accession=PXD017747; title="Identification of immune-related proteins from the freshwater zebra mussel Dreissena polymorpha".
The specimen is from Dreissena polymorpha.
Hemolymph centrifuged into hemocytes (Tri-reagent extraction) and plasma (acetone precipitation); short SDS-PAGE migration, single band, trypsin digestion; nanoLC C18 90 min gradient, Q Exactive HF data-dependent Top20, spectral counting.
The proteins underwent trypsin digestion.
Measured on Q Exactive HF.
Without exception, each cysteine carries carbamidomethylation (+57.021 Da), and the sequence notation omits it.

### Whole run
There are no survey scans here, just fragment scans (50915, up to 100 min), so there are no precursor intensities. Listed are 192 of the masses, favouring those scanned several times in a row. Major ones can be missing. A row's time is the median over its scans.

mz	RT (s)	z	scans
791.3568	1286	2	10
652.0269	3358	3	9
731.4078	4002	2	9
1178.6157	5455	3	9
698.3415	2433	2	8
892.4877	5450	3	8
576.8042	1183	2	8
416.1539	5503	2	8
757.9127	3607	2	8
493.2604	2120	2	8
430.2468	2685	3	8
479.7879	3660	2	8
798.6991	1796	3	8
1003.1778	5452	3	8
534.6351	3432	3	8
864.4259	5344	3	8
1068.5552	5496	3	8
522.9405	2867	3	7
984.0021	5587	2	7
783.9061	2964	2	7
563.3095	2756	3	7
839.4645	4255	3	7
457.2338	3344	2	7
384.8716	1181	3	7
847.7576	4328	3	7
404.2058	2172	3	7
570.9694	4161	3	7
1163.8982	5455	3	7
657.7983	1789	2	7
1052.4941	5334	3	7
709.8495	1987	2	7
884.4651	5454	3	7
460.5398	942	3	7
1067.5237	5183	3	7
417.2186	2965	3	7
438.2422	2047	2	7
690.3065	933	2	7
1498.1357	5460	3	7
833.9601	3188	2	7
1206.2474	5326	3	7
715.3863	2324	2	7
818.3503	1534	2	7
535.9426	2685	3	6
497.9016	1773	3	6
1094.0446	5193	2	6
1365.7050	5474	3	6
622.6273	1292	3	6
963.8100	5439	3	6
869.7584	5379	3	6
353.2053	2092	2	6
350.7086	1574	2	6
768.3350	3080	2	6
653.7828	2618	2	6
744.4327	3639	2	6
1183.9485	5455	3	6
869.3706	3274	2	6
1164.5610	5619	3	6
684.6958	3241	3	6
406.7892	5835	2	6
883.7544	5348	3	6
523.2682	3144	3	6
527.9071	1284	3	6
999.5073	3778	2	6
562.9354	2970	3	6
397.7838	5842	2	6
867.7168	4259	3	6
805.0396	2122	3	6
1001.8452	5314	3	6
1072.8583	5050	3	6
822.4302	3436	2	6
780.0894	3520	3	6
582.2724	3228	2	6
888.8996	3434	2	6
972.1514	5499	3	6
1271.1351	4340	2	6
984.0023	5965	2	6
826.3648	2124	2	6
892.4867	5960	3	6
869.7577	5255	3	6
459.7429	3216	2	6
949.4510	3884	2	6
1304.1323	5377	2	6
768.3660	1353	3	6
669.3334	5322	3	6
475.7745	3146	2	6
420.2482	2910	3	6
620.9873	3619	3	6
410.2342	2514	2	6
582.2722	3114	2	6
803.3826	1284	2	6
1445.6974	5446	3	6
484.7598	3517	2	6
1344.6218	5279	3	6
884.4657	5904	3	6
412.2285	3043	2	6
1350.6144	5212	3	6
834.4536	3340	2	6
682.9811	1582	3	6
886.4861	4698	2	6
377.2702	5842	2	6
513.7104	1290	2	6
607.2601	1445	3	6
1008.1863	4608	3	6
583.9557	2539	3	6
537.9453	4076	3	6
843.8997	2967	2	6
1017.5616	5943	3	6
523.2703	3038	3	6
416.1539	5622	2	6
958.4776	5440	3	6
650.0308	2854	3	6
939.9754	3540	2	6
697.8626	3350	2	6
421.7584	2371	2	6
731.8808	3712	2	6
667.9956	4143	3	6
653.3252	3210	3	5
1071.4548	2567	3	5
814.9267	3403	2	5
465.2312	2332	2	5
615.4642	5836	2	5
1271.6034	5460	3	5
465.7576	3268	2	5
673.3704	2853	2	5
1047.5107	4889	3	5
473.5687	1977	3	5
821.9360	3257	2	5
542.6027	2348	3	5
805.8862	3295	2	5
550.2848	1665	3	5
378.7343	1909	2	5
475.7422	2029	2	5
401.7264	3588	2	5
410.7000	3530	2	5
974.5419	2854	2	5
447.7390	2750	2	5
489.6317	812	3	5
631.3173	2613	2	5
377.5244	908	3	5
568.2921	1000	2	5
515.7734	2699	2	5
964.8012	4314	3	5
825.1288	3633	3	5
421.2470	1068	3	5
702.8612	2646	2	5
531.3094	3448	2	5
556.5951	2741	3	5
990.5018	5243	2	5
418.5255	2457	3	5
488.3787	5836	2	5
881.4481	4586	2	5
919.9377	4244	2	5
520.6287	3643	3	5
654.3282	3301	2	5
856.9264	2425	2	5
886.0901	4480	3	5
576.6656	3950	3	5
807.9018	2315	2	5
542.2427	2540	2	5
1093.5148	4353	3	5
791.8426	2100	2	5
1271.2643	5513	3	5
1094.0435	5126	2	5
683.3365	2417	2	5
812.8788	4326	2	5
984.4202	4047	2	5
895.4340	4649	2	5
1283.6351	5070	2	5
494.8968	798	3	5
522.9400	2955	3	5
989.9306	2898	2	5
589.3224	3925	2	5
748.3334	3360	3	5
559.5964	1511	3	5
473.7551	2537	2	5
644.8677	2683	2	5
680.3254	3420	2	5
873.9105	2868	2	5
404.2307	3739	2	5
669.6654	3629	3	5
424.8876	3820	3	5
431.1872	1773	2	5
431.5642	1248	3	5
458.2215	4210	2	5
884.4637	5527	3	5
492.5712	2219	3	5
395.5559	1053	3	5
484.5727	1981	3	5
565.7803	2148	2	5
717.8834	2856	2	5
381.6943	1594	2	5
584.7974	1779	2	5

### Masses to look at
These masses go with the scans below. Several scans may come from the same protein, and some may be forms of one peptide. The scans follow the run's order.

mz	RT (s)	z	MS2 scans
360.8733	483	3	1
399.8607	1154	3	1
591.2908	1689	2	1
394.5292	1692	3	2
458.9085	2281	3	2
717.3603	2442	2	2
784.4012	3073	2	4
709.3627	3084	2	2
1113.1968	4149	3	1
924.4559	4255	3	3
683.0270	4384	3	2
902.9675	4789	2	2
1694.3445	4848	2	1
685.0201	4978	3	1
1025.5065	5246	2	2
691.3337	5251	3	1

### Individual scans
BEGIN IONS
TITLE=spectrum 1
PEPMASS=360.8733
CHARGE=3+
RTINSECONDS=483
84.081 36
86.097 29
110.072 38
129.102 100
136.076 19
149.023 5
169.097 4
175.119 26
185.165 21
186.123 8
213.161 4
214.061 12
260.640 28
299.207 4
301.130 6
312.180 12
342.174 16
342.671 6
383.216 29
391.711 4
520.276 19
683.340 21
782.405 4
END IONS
Ion assignments: 175.119 is y1 +R, 312.180 is y2 +H, 383.216 is y3 +A, 520.276 is y4 +H, 260.640 is y4^2, 683.340 is y5 +Y, 342.174 is y5^2, 782.405 is y6 +V, 391.711 is y6^2, 186.123 is b2 +GK, 299.207 is b3 +I, 169.097 is b2-NH3, 185.165 is IV-CO internal, 213.161 is IV internal, 301.130 is YH internal, 84.081 is imm(K-NH3), 86.097 is imm(L/I), 110.072 is imm(H), 136.076 is imm(Y)
Top hit: GKIVYHAHR (prob. 99%)

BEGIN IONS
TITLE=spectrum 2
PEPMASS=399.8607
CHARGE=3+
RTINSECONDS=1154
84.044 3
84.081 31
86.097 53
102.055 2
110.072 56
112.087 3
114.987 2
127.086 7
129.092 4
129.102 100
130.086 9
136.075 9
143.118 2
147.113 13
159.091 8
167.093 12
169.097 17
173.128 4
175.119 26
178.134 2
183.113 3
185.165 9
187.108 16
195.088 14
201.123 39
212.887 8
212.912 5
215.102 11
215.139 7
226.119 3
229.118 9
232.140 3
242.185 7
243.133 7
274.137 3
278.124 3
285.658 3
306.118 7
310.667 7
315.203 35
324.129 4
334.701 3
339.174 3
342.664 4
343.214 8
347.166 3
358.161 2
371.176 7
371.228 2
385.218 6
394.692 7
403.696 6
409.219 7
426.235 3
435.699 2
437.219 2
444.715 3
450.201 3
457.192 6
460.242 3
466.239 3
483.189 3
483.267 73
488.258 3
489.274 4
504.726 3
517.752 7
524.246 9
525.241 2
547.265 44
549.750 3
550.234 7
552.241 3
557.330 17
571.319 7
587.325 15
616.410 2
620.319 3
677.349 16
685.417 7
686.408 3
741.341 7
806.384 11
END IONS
Ion assignments: 175.119 is y1 +R, 547.265 is y4 +PQM(+15.99), 274.137 is y4^2, 342.664 is y5^2 +H, 741.341 is y6 +G, 371.176 is y6^2, 435.699 is y7^2 +E, 549.750 is y9^2 +DL, 215.102 is b2 +VD, 483.267 is y4-CH4SO, 310.667 is y5-CH4SO^2, 677.349 is y6-CH4SO, 339.174 is y6-CH4SO^2, 806.384 is y7-CH4SO, 403.696 is y7-CH4SO^2, 517.752 is y9-CH4SO^2, 187.108 is a2, 306.118 is EGH-H2O internal, 324.129 is EGH internal, 358.161 is DLE internal, 84.044 is imm(E-H2O), 86.097 is imm(L/I), 102.055 is imm(E), 110.072 is imm(H), 112.087 is imm(R-NH3)
Top hit: VDLEGHPQM(+15.99)R (prob. 99%)

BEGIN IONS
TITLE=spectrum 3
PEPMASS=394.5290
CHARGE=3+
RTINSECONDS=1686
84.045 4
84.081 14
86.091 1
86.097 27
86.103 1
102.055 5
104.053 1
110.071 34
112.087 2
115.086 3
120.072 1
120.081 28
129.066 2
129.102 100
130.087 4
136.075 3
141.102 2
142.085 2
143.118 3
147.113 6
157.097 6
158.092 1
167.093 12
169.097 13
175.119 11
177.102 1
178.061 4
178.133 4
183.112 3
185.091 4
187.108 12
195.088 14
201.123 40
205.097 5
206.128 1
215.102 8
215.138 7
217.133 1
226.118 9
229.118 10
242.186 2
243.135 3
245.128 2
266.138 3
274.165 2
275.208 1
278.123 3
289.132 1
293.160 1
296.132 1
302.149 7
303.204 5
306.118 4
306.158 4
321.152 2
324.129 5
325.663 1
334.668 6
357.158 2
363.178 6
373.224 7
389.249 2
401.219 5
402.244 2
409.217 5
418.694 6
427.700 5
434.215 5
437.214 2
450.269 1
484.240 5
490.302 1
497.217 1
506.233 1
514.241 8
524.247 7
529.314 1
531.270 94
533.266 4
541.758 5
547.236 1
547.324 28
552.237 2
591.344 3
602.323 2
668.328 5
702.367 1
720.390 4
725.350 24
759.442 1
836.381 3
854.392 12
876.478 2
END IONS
Relative to scan 2, the neutral mass is about 16.00 Da lighter. The peaks in common include scan 2's b2 and y1. Shifted by that mass, divided by the ion's charge: that scan's y4 to 531.270, y4^2 to 266.138, y5^2 to 334.668, y6 to 725.350, y6^2 to 363.178.
Ion assignments: 175.119 is y1 +R, 306.158 is y2 +M, 434.215 is y3 +Q, 531.270 is y4 +P, 266.138 is y4^2, 668.328 is y5 +H, 334.668 is y5^2, 725.350 is y6 +G, 363.178 is y6^2, 854.392 is y7 +E, 427.700 is y7^2, 484.240 is y8^2 +L, 541.758 is y9^2 +D, 215.102 is b2 +VD, 158.092 is y1-NH3, 289.132 is y2-NH3, 836.381 is y7-H2O, 418.694 is y7-H2O^2, 187.108 is a2, 306.118 is EGH-H2O internal, 324.129 is EGH internal, 357.158 is PQM internal, 437.214 is LEGH internal, 84.045 is imm(E-H2O), 86.097 is imm(L/I), 102.055 is imm(E), 104.053 is imm(M), 110.071 is imm(H), 112.087 is imm(R-NH3)
Top hit: VDLEGHPQMR (prob. 99%)

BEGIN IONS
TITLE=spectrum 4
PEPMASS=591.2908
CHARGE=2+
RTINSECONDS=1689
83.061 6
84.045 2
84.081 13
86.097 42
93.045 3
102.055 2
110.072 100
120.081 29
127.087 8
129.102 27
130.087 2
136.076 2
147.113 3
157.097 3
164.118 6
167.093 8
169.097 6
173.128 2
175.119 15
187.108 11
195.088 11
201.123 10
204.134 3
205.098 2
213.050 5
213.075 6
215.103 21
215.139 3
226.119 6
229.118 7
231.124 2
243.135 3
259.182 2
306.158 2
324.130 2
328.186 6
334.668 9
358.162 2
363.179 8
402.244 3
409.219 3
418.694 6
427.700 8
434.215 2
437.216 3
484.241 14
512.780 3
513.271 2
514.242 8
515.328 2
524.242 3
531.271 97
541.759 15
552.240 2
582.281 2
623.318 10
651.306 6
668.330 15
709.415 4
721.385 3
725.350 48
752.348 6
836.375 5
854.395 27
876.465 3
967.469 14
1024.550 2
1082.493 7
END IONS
Same neutral mass as scan 3, in a different charge state and at about the same time. The peaks in common include that scan's y5, y5^2, y6, y6^2, y7, y7^2, y8^2 and y9^2.
Ion assignments: 175.119 is y1 +R, 306.158 is y2 +M, 434.215 is y3 +Q, 531.271 is y4 +P, 668.330 is y5 +H, 334.668 is y5^2, 725.350 is y6 +G, 363.179 is y6^2, 854.395 is y7 +E, 427.700 is y7^2, 967.469 is y8 +L, 484.241 is y8^2, 1082.493 is y9 +D, 541.759 is y9^2, 215.103 is b2 +VD, 328.186 is b3 +L, 514.242 is b5 +EG, 651.306 is b6 +H, 836.375 is y7-H2O, 418.694 is y7-H2O^2, 187.108 is a2, 623.318 is a6, 582.281 is prec-H2O^2, 167.093 is GH-CO internal, 195.088 is GH internal, 201.123 is DL-CO internal, 215.139 is LE-CO internal, 226.119 is PQ internal, 229.118 is DL internal, 243.135 is LE internal, 324.130 is EGH internal, 358.162 is DLE internal, 437.216 is LEGH internal, 84.045 is imm(E-H2O), 86.097 is imm(L/I), 102.055 is imm(E), 110.072 is imm(H)
Top hit: VDLEGHPQMR (prob. 99%)

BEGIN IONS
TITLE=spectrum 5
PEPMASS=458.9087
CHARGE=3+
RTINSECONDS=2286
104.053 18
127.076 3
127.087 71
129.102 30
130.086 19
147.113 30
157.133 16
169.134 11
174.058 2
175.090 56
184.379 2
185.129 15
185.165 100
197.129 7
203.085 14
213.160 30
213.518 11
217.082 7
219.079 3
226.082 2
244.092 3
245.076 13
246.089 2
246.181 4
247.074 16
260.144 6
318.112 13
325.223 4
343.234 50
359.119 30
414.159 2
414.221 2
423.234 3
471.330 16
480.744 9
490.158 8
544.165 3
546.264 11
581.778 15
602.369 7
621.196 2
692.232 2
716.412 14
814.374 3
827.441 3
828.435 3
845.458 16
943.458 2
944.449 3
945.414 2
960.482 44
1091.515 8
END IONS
Ion assignments: 147.113 is y1 +K, 246.181 is y2 +V, 343.234 is y3 +P, 471.330 is y4 +K, 602.369 is y5 +M, 716.412 is y6 +N, 845.458 is y7 +E, 423.234 is y7^2, 960.482 is y8 +D, 480.744 is y8^2, 1091.515 is y9 +M, 546.264 is y9^2, 581.778 is y10^2 +A, 213.160 is b2 +VL, 129.102 is y1-H2O, 130.086 is y1-NH3, 325.223 is y3-H2O, 827.441 is y7-H2O, 828.435 is y7-NH3, 414.221 is y7-H2O^2, 943.458 is y8-NH3, 185.165 is a2, 157.133 is LA-CO internal, 169.134 is PV-CO internal, 175.090 is AM-CO internal, 185.129 is LA internal, 197.129 is PV internal, 203.085 is AM internal, 217.082 is DE-CO internal, 219.079 is MD-CO internal, 226.082 is EN-H2O internal, 244.092 is EN internal, 245.076 is DE internal, 246.089 is NM internal, 247.074 is MD internal, 260.144 is MK internal, 318.112 is AMD internal, 359.119 is DEN internal, 490.158 is MDEN internal, 104.053 is imm(M)
Top hit: VLAMDENMKPVK (prob. 99%)

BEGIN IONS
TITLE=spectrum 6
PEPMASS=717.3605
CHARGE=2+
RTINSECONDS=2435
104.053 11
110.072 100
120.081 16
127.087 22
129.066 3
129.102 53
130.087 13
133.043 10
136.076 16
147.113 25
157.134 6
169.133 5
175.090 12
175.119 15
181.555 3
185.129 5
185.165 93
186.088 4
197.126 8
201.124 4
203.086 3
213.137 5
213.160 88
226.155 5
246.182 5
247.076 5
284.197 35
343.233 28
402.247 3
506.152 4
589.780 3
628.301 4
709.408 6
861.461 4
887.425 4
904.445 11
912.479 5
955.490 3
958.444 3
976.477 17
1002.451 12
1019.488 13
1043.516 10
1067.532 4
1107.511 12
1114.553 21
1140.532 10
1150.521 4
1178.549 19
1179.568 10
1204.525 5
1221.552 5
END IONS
Compared with scan 5, the neutral mass is about 59.00 Da heavier. Shared peaks include that scan's b2, y1, y2 and y3. Shifted by that mass: that scan's y7 to 904.445, y8 to 1019.488, y9 to 1150.521.
Ion assignments: 147.113 is y1 +K, 246.182 is y2 +V, 343.233 is y3 +P, 904.445 is y7, 1019.488 is y8 +D, 1150.521 is y9 +M, 1221.552 is y10 +A, 213.160 is b2 +VL, 284.197 is b3 +A, 129.102 is y1-H2O, 130.087 is y1-NH3, 887.425 is y7-NH3, 955.490 is y8-CH4SO, 1002.451 is y8-NH3, 1204.525 is y10-NH3, 185.165 is a2, 157.134 is LA-CO internal, 169.133 is PV-CO internal, 175.090 is AM-CO internal, 185.129 is LA internal, 197.126 is PV internal, 203.086 is AM internal, 247.076 is MD internal, 506.152 is DENM(+15.99) internal, 104.053 is imm(M)
Top hit: VLAMDENM(+15.99)K(+43.01)PVK (prob. 85%); else another sequence or form (prob. 15%)

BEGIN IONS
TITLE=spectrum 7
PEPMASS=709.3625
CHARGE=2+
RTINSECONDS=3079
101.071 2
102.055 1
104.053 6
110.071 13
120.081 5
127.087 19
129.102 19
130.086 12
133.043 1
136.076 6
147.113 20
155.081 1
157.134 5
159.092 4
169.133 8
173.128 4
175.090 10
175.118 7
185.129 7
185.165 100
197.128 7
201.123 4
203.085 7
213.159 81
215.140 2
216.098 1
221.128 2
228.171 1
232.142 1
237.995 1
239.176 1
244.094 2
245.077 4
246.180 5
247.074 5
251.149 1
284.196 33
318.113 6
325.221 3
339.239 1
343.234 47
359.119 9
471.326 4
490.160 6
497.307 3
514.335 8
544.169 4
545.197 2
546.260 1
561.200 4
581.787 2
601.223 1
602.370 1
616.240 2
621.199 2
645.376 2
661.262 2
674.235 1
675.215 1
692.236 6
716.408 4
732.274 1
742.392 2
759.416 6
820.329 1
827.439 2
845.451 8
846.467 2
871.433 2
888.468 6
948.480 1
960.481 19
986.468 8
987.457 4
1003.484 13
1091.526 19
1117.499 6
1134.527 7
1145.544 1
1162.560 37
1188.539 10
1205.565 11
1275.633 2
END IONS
Relative to scan 6, the neutral mass is about 16.00 Da lighter. Shared peaks include scan 6's b2, b3, y1, y2 and y3. Moved by the same mass: scan 6's y7 to 888.468, y8 to 1003.484, y9 to 1134.527, y10 to 1205.565.
Ion assignments: 147.113 is y1 +K, 246.180 is y2 +V, 343.234 is y3 +P, 514.335 is y4 +K(+43.01), 645.376 is y5 +M, 759.416 is y6 +N, 888.468 is y7 +E, 1003.484 is y8 +D, 1134.527 is y9 +M, 1205.565 is y10 +A, 213.159 is b2 +VL, 284.196 is b3 +A, 129.102 is y1-H2O, 130.086 is y1-NH3, 228.171 is y2-H2O, 325.221 is y3-H2O, 497.307 is y4-NH3, 742.392 is y6-NH3, 871.433 is y7-NH3, 986.468 is y8-NH3, 1117.499 is y9-NH3, 1188.539 is y10-NH3, 185.165 is a2, 157.134 is LA-CO internal, 169.133 is PV-CO internal, 175.090 is AM-CO internal, 185.129 is LA internal, 197.128 is PV internal, 203.085 is AM internal, 216.098 is EN-CO internal, 244.094 is EN internal, 245.077 is DE internal, 247.074 is MD internal, 318.113 is AMD internal, 359.119 is DEN internal, 490.160 is MDEN internal, 102.055 is imm(E), 104.053 is imm(M)
Top hit: VLAMDENMK(+43.01)PVK (prob. 90%)

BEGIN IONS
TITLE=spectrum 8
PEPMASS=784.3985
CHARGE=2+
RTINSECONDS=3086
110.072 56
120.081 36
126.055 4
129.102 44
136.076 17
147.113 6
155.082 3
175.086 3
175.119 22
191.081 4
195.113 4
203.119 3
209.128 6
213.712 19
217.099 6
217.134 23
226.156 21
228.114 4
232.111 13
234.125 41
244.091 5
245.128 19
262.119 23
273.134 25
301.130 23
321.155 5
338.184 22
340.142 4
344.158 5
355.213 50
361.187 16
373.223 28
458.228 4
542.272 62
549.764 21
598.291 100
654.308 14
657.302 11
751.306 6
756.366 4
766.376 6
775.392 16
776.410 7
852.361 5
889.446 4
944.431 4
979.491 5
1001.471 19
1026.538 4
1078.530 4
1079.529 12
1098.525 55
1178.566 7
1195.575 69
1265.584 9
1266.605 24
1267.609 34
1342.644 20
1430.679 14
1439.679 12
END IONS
Ion assignments: 175.119 is y1 +R, 338.184 is y2 +Y, 542.272 is y4 +GF, 657.302 is y5 +N(+0.98), 1001.471 is y9, 1098.525 is y10 +P, 549.764 is y10^2, 1195.575 is y11 +P, 598.291 is y11^2, 1342.644 is y12 +F, 1439.679 is y13 +P, 226.156 is b2 +KP, 373.223 is b3 +F, 1026.538 is b10, 321.155 is y2-NH3, 209.128 is b2-NH3, 355.213 is b3-H2O, 775.392 is prec-H2O^2, 155.082 is PG internal, 195.113 is PP internal, 217.134 is PF-CO internal, 245.128 is PF internal, 120.081 is imm(F), 136.076 is imm(Y)
Top hit: KPFPPGSSIN(+0.98)GFYR (prob. 99%)

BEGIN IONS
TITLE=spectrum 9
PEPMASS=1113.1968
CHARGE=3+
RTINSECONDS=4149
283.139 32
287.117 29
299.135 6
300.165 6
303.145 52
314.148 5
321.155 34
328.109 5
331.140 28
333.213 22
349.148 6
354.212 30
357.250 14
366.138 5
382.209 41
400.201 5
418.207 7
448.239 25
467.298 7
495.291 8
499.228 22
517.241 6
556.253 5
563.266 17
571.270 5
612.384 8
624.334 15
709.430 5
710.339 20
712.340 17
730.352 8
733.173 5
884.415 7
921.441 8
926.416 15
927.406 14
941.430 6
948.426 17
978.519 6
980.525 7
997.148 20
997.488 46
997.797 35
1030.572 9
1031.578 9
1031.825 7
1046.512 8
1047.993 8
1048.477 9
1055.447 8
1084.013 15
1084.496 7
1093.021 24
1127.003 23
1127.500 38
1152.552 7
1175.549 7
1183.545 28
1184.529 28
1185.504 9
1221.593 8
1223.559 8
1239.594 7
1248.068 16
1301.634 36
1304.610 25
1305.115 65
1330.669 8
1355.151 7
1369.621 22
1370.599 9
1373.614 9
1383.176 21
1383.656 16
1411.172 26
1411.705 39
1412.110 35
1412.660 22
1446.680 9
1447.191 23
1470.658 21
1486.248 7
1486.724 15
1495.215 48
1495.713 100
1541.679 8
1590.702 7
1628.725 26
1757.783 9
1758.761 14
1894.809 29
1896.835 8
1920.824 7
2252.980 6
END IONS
Ion assignments: 333.213 is y3 +SVK, 448.239 is y4 +D, 563.266 is y5 +D, 710.339 is y6 +F, 926.416 is y8 +SE, 1055.447 is y9 +E, 1369.621 is y12 +GKE, 1470.658 is y13 +T, 1541.679 is y14 +A, 1628.725 is y15 +S, 1757.783 is y16 +E, 1894.809 is y17 +H, 1047.993 is y19^2 +TV, 2252.980 is y21 +SA, 1127.003 is y21^2, 1183.545 is y22^2 +L, 1248.068 is y23^2 +E, 1304.610 is y24^2 +L, 1411.172 is y27^2 +GGV, 1446.680 is y28^2 +A, 1495.215 is y29^2 +P, 349.148 is b4, 517.241 is b6 +PA, 730.352 is b9 +GGV, 1486.724 is y29-NH3^2, 331.140 is b4-H2O, 499.228 is b6-H2O, 556.253 is b7-H2O, 712.340 is b9-H2O, 321.155 is a4, 283.139 is PAGG internal, 382.209 is PAGGV internal, 495.291 is PAGGVL internal, 1127.500 is y21^2 iso1, 1305.115 is y24^2 iso1, 1447.191 is y28^2 iso1, 1495.713 is y29^2 iso1
Top hit: GGSFPAGGVLELSATVHESATGKEESEFDDSVK (prob. 99%)

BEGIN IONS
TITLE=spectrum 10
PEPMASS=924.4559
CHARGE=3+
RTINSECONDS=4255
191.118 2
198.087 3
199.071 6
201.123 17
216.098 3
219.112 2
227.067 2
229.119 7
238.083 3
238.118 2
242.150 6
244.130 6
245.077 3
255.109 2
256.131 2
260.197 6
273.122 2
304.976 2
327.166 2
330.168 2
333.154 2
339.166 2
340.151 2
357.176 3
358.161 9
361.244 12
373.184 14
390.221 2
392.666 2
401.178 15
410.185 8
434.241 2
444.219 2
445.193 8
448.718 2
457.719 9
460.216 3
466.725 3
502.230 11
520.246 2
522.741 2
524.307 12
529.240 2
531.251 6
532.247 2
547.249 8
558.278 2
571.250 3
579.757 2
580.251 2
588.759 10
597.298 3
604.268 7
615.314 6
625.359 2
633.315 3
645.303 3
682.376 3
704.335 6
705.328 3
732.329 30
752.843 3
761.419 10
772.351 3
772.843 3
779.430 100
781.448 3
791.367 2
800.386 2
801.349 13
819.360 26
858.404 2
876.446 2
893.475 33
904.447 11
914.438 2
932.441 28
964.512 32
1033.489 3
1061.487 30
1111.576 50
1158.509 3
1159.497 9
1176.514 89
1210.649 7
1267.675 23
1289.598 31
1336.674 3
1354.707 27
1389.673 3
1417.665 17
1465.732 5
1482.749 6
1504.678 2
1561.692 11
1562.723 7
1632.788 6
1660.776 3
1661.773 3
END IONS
Ion assignments: 260.197 is y2 +LK, 361.244 is y3 +T, 524.307 is y4 +Y, 625.359 is y5 +T, 682.376 is y6 +G, 779.430 is y7 +P, 390.221 is y7^2, 893.475 is y8 +N, 964.512 is y9 +A, 1111.576 is y10 +F, 1210.649 is y11 +V, 1267.675 is y12 +G, 1354.707 is y13 +S, 1482.749 is y14 +Q, 373.184 is b3 +RTD, 460.216 is b4 +S, 547.249 is b5 +S, 604.268 is b6 +G, 732.329 is b7 +Q, 819.360 is b8 +S, 410.185 is b8^2, 932.441 is b9 +L, 466.725 is b9^2, 1061.487 is b10 +E, 531.251 is b10^2, 1176.514 is b11 +D, 588.759 is b11^2, 1289.598 is b12 +L, 645.303 is b12^2, 1417.665 is b13 +Q, 1504.678 is b14 +S, 752.843 is b14^2, 1561.692 is b15 +G, 1660.776 is b16 +V, 761.419 is y7-H2O, 876.446 is y8-NH3, 1336.674 is y13-H2O, 1465.732 is y14-NH3, 529.240 is b5-H2O, 801.349 is b8-H2O, 401.178 is b8-H2O^2, 914.438 is b9-H2O, 457.719 is b9-H2O^2, 522.741 is b10-NH3^2, 1158.509 is b11-H2O, 1159.497 is b11-NH3, 579.757 is b11-H2O^2, 580.251 is b11-NH3^2, 772.351 is b15-H2O^2, 772.843 is b15-NH3^2, 704.335 is a7, 791.367 is a8, 904.447 is a9, 1033.489 is a10, 1632.788 is a16, 191.118 is FA-CO internal, 198.087 is QS-H2O internal, 201.123 is SL internal, 216.098 is QS internal, 219.112 is FA internal, 227.067 is ED-H2O internal, 229.119 is DL internal, 238.118 is PGT-H2O internal, 242.150 is LQ internal, 244.130 is SGV internal, 245.077 is ED internal, 255.109 is SGQ-H2O internal, 256.131 is PGT internal, 273.122 is SGQ internal, 330.168 is SLE internal, 333.154 is FAN internal, 340.151 is LED-H2O internal, 357.176 is DLQ internal, 358.161 is LED internal, 445.193 is SLED internal, 1661.773 is b16 iso1
Top hit: RTDSSGQSLEDLQSGVFANPGTYTLK (prob. 99%)

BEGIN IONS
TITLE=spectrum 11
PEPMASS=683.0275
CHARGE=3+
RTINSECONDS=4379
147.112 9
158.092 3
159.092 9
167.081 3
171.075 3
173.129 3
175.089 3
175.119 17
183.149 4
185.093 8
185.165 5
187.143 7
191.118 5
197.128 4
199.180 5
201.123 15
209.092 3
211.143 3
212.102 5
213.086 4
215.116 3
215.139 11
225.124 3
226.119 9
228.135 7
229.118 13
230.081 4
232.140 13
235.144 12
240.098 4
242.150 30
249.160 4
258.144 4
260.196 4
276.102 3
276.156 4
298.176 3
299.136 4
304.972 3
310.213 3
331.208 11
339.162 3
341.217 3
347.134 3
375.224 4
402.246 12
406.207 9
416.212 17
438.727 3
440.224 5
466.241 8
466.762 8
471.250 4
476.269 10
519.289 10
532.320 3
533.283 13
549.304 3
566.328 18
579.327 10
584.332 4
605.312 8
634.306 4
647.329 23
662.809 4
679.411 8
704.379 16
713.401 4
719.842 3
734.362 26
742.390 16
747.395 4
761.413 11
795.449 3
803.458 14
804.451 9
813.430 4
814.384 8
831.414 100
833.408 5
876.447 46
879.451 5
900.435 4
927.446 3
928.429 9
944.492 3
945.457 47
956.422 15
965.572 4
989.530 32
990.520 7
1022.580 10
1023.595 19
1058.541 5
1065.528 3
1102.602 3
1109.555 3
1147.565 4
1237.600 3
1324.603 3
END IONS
Ion assignments: 175.119 is y1 +R, 232.140 is y2 +G, 331.208 is y3 +V, 402.246 is y4 +A, 533.283 is y5 +M, 647.329 is y6 +N, 734.362 is y7 +S, 831.414 is y8 +P, 416.212 is y8^2, 945.457 is y9 +N, 1058.541 is y10 +I, 406.207 is b3 +NKY, 519.289 is b4 +L, 761.413 is b6 +EI, 876.447 is b7 +D, 438.727 is b7^2, 989.530 is b8 +L, 158.092 is y1-NH3, 215.116 is y2-NH3, 814.384 is y8-NH3, 927.446 is y9-H2O, 928.429 is y9-NH3, 226.119 is b2-NH3, 167.081 is PS-H2O internal, 185.093 is PS internal, 201.123 is ID-CO internal, 212.102 is NP internal, 228.135 is IN internal, 229.118 is ID internal, 299.136 is NPS internal, 341.217 is LIN internal
Top hit: NKYLEIDLINPSNMAVGR (prob. 99%)

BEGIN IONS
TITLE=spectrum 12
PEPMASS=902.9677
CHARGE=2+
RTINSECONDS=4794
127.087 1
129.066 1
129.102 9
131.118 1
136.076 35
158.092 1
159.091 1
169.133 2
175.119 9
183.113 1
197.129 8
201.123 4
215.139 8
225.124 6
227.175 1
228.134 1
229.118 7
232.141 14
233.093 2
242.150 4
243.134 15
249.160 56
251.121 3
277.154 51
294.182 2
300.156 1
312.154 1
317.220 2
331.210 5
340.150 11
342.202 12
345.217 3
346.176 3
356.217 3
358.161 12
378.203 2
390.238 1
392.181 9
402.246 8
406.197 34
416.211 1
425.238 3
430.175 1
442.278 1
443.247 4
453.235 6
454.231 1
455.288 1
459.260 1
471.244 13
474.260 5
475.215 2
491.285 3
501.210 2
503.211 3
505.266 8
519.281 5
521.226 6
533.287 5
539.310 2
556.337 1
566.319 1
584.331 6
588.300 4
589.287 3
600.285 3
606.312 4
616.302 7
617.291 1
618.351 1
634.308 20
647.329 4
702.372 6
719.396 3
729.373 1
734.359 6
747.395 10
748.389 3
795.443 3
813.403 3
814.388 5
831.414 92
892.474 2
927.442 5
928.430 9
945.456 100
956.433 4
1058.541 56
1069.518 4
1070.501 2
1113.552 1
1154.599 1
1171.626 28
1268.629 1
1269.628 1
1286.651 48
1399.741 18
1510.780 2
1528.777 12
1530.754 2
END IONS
Relative to scan 11, the neutral mass is about 242.14 Da lighter. Shared peaks include that scan's y4, y5, y6, y7, y8, y8^2, y9 and y10. Moved by the same mass: scan 11's b4 to 277.154 (b2 here), b6 to 519.281 (b4 here), b7 to 634.308 (b5 here), b8 to 747.395 (b6 here).
Ion assignments: 175.119 is y1 +R, 232.141 is y2 +G, 331.210 is y3 +V, 402.246 is y4 +A, 533.287 is y5 +M, 647.329 is y6 +N, 734.359 is y7 +S, 831.414 is y8 +P, 416.211 is y8^2, 945.456 is y9 +N, 1058.541 is y10 +I, 1171.626 is y11 +L, 1286.651 is y12 +D, 1399.741 is y13 +I, 1528.777 is y14 +E, 277.154 is b2 +YL, 406.197 is b3 +E, 519.281 is b4 +I, 634.308 is b5 +D, 747.395 is b6 +L, 158.092 is y1-NH3, 813.403 is y8-H2O, 814.388 is y8-NH3, 927.442 is y9-H2O, 928.430 is y9-NH3, 1154.599 is y11-NH3, 1269.628 is y12-NH3, 1510.780 is y14-H2O, 616.302 is b5-H2O, 249.160 is a2, 378.203 is a3, 491.285 is a4, 606.312 is a5, 719.396 is a6, 201.123 is ID-CO internal, 215.139 is LE-CO internal, 225.124 is LE-H2O internal, 227.175 is LI internal, 228.134 is IN internal, 229.118 is ID internal, 243.134 is LE internal, 340.150 is EID-H2O internal, 342.202 is IDL internal, 356.217 is LEI internal, 358.161 is EID internal, 430.175 is PSNM internal, 455.288 is IDLI internal, 471.244 is LEID internal, 501.210 is PSNMA internal, 600.285 is PSNMAV internal, 136.076 is imm(Y)
Top hit: YLEIDLINPSNMAVGR (prob. 99%)

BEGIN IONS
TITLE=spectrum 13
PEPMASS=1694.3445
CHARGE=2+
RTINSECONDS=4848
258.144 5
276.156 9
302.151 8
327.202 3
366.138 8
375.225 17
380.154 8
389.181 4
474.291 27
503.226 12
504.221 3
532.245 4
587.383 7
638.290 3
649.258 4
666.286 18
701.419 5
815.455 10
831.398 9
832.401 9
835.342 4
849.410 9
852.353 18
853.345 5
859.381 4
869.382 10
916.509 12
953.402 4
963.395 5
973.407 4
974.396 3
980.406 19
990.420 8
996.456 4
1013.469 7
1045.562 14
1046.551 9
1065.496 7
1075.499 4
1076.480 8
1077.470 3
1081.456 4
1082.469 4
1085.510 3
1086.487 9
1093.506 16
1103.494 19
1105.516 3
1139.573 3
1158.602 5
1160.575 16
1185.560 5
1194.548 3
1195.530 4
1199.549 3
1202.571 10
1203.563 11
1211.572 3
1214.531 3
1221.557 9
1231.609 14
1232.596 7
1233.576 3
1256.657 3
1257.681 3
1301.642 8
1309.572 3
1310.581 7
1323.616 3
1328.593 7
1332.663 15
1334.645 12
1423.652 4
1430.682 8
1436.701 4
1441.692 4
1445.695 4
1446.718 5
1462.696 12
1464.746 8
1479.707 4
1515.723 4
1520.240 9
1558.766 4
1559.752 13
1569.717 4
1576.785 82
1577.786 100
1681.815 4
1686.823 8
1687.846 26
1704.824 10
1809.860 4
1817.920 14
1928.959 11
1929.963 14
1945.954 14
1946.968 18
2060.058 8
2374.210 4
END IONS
Ion assignments: 276.156 is y2 +EK, 375.225 is y3 +V, 474.291 is y4 +V, 587.383 is y5 +I, 701.419 is y6 +N, 815.455 is y7 +N, 916.509 is y8 +T, 1045.562 is y9 +E, 1160.575 is y10 +D, 1231.609 is y11 +A, 1332.663 is y12 +T, 1479.707 is y13 +F, 1576.785 is y14 +P, 1704.824 is y15 +Q, 1817.920 is y16 +L, 1945.954 is y17 +Q, 1158.602 is y20^2 +EQI, 1013.469 is b9, 1199.549 is b11 +GE, 1681.815 is b15, 1809.860 is b16 +Q, 258.144 is y2-H2O, 1462.696 is y13-NH3, 1558.766 is y14-H2O, 1559.752 is y14-NH3, 1686.823 is y15-H2O, 1687.846 is y15-NH3, 1928.959 is y17-NH3, 832.401 is b8-H2O, 996.456 is b9-NH3, 1309.572 is b12-H2O, 1310.581 is b12-NH3, 1423.652 is b13-NH3, 302.151 is PGF internal, 327.202 is NIV internal, 389.181 is PGFS internal, 503.226 is PGFSN internal, 666.286 is PGFSNY internal, 1577.786 is y14 iso1, 1929.963 is y17-NH3 iso1, 1946.968 is y17 iso1
Top hit: VFTPGFSNYGEQIQLQPFTADETNNIVVEK picked at isotope +2 (prob. 70%); else VFTPGFSNYGEQIQ(+0.98)LQPFTADETNNIVVEK picked at isotope +1 (prob. 25%)

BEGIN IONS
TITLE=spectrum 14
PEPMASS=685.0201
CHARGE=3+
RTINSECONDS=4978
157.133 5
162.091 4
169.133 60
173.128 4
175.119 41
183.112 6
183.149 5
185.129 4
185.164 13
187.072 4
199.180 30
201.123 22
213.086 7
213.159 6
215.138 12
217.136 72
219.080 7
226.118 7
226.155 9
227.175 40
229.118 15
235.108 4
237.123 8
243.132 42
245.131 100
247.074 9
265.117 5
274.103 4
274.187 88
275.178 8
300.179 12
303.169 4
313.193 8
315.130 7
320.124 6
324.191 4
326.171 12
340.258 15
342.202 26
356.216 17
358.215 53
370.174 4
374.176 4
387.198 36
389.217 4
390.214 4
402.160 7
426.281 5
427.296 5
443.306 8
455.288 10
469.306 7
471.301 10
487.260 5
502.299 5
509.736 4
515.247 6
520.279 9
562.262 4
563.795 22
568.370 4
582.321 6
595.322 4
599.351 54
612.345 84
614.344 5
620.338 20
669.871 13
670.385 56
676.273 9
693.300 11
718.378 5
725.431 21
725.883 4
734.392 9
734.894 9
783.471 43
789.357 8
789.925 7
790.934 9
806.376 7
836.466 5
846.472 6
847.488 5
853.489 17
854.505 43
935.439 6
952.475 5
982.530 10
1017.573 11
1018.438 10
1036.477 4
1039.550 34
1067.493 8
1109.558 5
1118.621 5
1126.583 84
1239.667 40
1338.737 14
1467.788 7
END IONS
Ion assignments: 175.119 is y1 +R, 274.187 is y2 +V, 389.217 is y3 +D, 502.299 is y4 +I, 599.351 is y5 +P, 300.179 is y5^2, 670.385 is y6 +A, 783.471 is y7 +I, 854.505 is y8 +A, 1017.573 is y9 +Y, 1118.621 is y10 +T, 390.214 is b3 +AK(+43.01)F, 562.262 is b5 +GD, 693.300 is b6 +M, 1036.477 is b9 +LET, 582.321 is y5-NH3, 226.118 is b2-NH3, 676.273 is b6-NH3, 789.357 is b7-NH3, 509.736 is b9-H2O^2, 320.124 is FGD internal, 326.171 is PID internal, 374.176 is MLE internal
Top hit: AK(+43.01)FGDMLETYAIAPIDVR (prob. 75%); else (+43.01)-AKFGDMLETYAIAPIDVR (prob. 15%)

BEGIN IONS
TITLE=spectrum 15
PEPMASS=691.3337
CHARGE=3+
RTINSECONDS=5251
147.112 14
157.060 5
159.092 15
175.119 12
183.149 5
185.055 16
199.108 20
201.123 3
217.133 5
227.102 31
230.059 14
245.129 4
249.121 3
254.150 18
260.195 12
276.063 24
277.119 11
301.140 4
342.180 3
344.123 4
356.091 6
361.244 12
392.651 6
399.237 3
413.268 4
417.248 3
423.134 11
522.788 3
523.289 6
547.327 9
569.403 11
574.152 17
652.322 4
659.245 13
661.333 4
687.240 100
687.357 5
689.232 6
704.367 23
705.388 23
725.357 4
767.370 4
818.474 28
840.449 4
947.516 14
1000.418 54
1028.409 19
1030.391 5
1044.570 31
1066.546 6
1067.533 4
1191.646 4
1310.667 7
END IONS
Ion assignments: 147.112 is y1 +K, 260.195 is y2 +I, 361.244 is y3 +T, 547.327 is y4 +W, 705.388 is y6 +GT, 818.474 is y7 +I, 947.516 is y8 +E, 1044.570 is y9 +P, 522.788 is y9^2, 1191.646 is y10 +F, 276.063 is b2 +CD, 423.134 is b3 +F, 574.152 is b4 +E(+21.98), 687.240 is b5 +L, 1028.409 is b8 +PPF, 659.245 is a5, 1000.418 is a8, 199.108 is PE-CO internal, 217.133 is PF-CO internal, 227.102 is PE internal, 245.129 is PF internal, 342.180 is PPF internal, 159.092 is imm(W)
Top hit: CDFELPPFPEIGTWTIK with a sodium ion in place of a proton (+21.982 Da) (unlocalised) (prob. 90%)

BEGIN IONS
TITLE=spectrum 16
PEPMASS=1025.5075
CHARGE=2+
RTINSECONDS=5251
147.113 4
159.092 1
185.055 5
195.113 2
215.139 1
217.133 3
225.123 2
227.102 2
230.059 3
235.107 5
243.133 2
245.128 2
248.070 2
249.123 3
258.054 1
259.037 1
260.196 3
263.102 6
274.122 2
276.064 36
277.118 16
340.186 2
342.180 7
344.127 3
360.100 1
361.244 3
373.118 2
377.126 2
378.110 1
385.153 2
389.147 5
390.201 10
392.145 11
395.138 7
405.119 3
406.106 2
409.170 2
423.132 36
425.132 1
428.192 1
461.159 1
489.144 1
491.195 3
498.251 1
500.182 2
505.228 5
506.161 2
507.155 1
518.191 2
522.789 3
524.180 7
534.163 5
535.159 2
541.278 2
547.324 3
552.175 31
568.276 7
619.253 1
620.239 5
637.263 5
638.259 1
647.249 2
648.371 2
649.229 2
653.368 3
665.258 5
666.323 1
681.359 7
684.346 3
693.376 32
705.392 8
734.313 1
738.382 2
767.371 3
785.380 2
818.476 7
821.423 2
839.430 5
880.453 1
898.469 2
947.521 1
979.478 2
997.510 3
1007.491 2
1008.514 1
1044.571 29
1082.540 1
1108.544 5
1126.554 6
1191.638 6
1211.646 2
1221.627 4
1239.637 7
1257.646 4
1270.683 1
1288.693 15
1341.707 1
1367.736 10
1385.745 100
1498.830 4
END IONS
Against scan 15, the neutral mass is about 21.98 Da lighter. The peaks in common include that scan's y3, y4, y6, y7, y8, y9, y9^2 and y10. Moved by the same mass: scan 15's b4 to 552.175, b5 to 665.258.
Ion assignments: 147.113 is y1 +K, 260.196 is y2 +I, 361.244 is y3 +T, 547.324 is y4 +W, 648.371 is y5 +T, 705.392 is y6 +G, 818.476 is y7 +I, 947.521 is y8 +E, 1044.571 is y9 +P, 522.789 is y9^2, 1191.638 is y10 +F, 1288.693 is y11 +P, 1385.745 is y12 +P, 693.376 is y12^2, 1498.830 is y13 +L, 276.064 is b2 +CD, 423.132 is b3 +F, 552.175 is b4 +E, 665.258 is b5 +L, 1270.683 is y11-H2O, 1367.736 is y12-H2O, 258.054 is b2-H2O, 405.119 is b3-H2O, 534.163 is b4-H2O, 647.249 is b5-H2O, 248.070 is a2, 395.138 is a3, 524.180 is a4, 637.263 is a5, 195.113 is PP internal, 215.139 is TI internal, 217.133 is PF-CO internal, 225.123 is EL-H2O internal, 227.102 is PE internal, 235.107 is DF-CO internal, 243.133 is EL internal, 245.128 is PF internal, 249.123 is FE-CO internal, 263.102 is DF internal, 277.118 is FE internal, 340.186 is ELP internal, 342.180 is PPF internal, 390.201 is FEL internal, 392.145 is DFE internal, 498.251 is PEIGT internal, 505.228 is DFEL internal, 568.276 is PPFPE internal, 681.359 is PPFPEI internal, 159.092 is imm(W)
Top hit: CDFELPPFPEIGTWTIK (prob. 99%)

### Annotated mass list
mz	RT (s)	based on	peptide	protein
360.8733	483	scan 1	GKIVYHAHR	NTR domain-containing protein (A0A9D4E2J1)
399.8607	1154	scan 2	VDLEGHPQM(+15.99)R	NTR domain-containing protein (A0A9D4E2J1)
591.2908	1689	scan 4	VDLEGHPQMR	NTR domain-containing protein (A0A9D4E2J1)
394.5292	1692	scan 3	VDLEGHPQMR	NTR domain-containing protein (A0A9D4E2J1)
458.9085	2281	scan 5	VLAMDENMKPVK	NTR domain-containing protein (A0A9D4E2J1)
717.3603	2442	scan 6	VLAMDENM(+15.99)K(+43.01)PVK	NTR domain-containing protein (A0A9D4E2J1)
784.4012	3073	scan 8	KPFPPGSSIN(+0.98)GFYR	NTR domain-containing protein (A0A9D4E2J1)
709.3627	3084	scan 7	VLAMDENMK(+43.01)PVK	NTR domain-containing protein (A0A9D4E2J1)
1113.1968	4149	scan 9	GGSFPAGGVLELSATVHESATGKEESEFDDSVK	NTR domain-containing protein (A0A9D4E2J1)
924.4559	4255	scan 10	RTDSSGQSLEDLQSGVFANPGTYTLK	NTR domain-containing protein (A0A9D4E2J1)
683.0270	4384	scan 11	NKYLEIDLINPSNMAVGR	NTR domain-containing protein (A0A9D4E2J1)
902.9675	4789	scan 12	YLEIDLINPSNMAVGR	NTR domain-containing protein (A0A9D4E2J1)
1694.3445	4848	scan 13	VFTPGFSNYGEQIQLQPFTADETNNIVVEK picked at isotope +2 (uncertain)	NTR domain-containing protein (A0A9D4E2J1)
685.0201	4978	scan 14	AK(+43.01)FGDMLETYAIAPIDVR (site uncertain)	NTR domain-containing protein (A0A9D4E2J1)
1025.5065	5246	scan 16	CDFELPPFPEIGTWTIK	NTR domain-containing protein (A0A9D4E2J1)
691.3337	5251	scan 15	CDFELPPFPEIGTWTIK, carrying a sodium ion in place of a proton (+21.982 Da) at an undetermined site	NTR domain-containing protein (A0A9D4E2J1)

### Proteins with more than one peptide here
- Scans 1, 2, 3, 4, 5, 6, 7, 8, 9, 10, 11, 12, 13, 14, 15 and 16: 11 peptides of NTR domain-containing protein (DPMN_172131, A0A9D4E2J1). These scans cover residues 151-229, 319-351, 410-475 and 497-505 of its 1747 residues.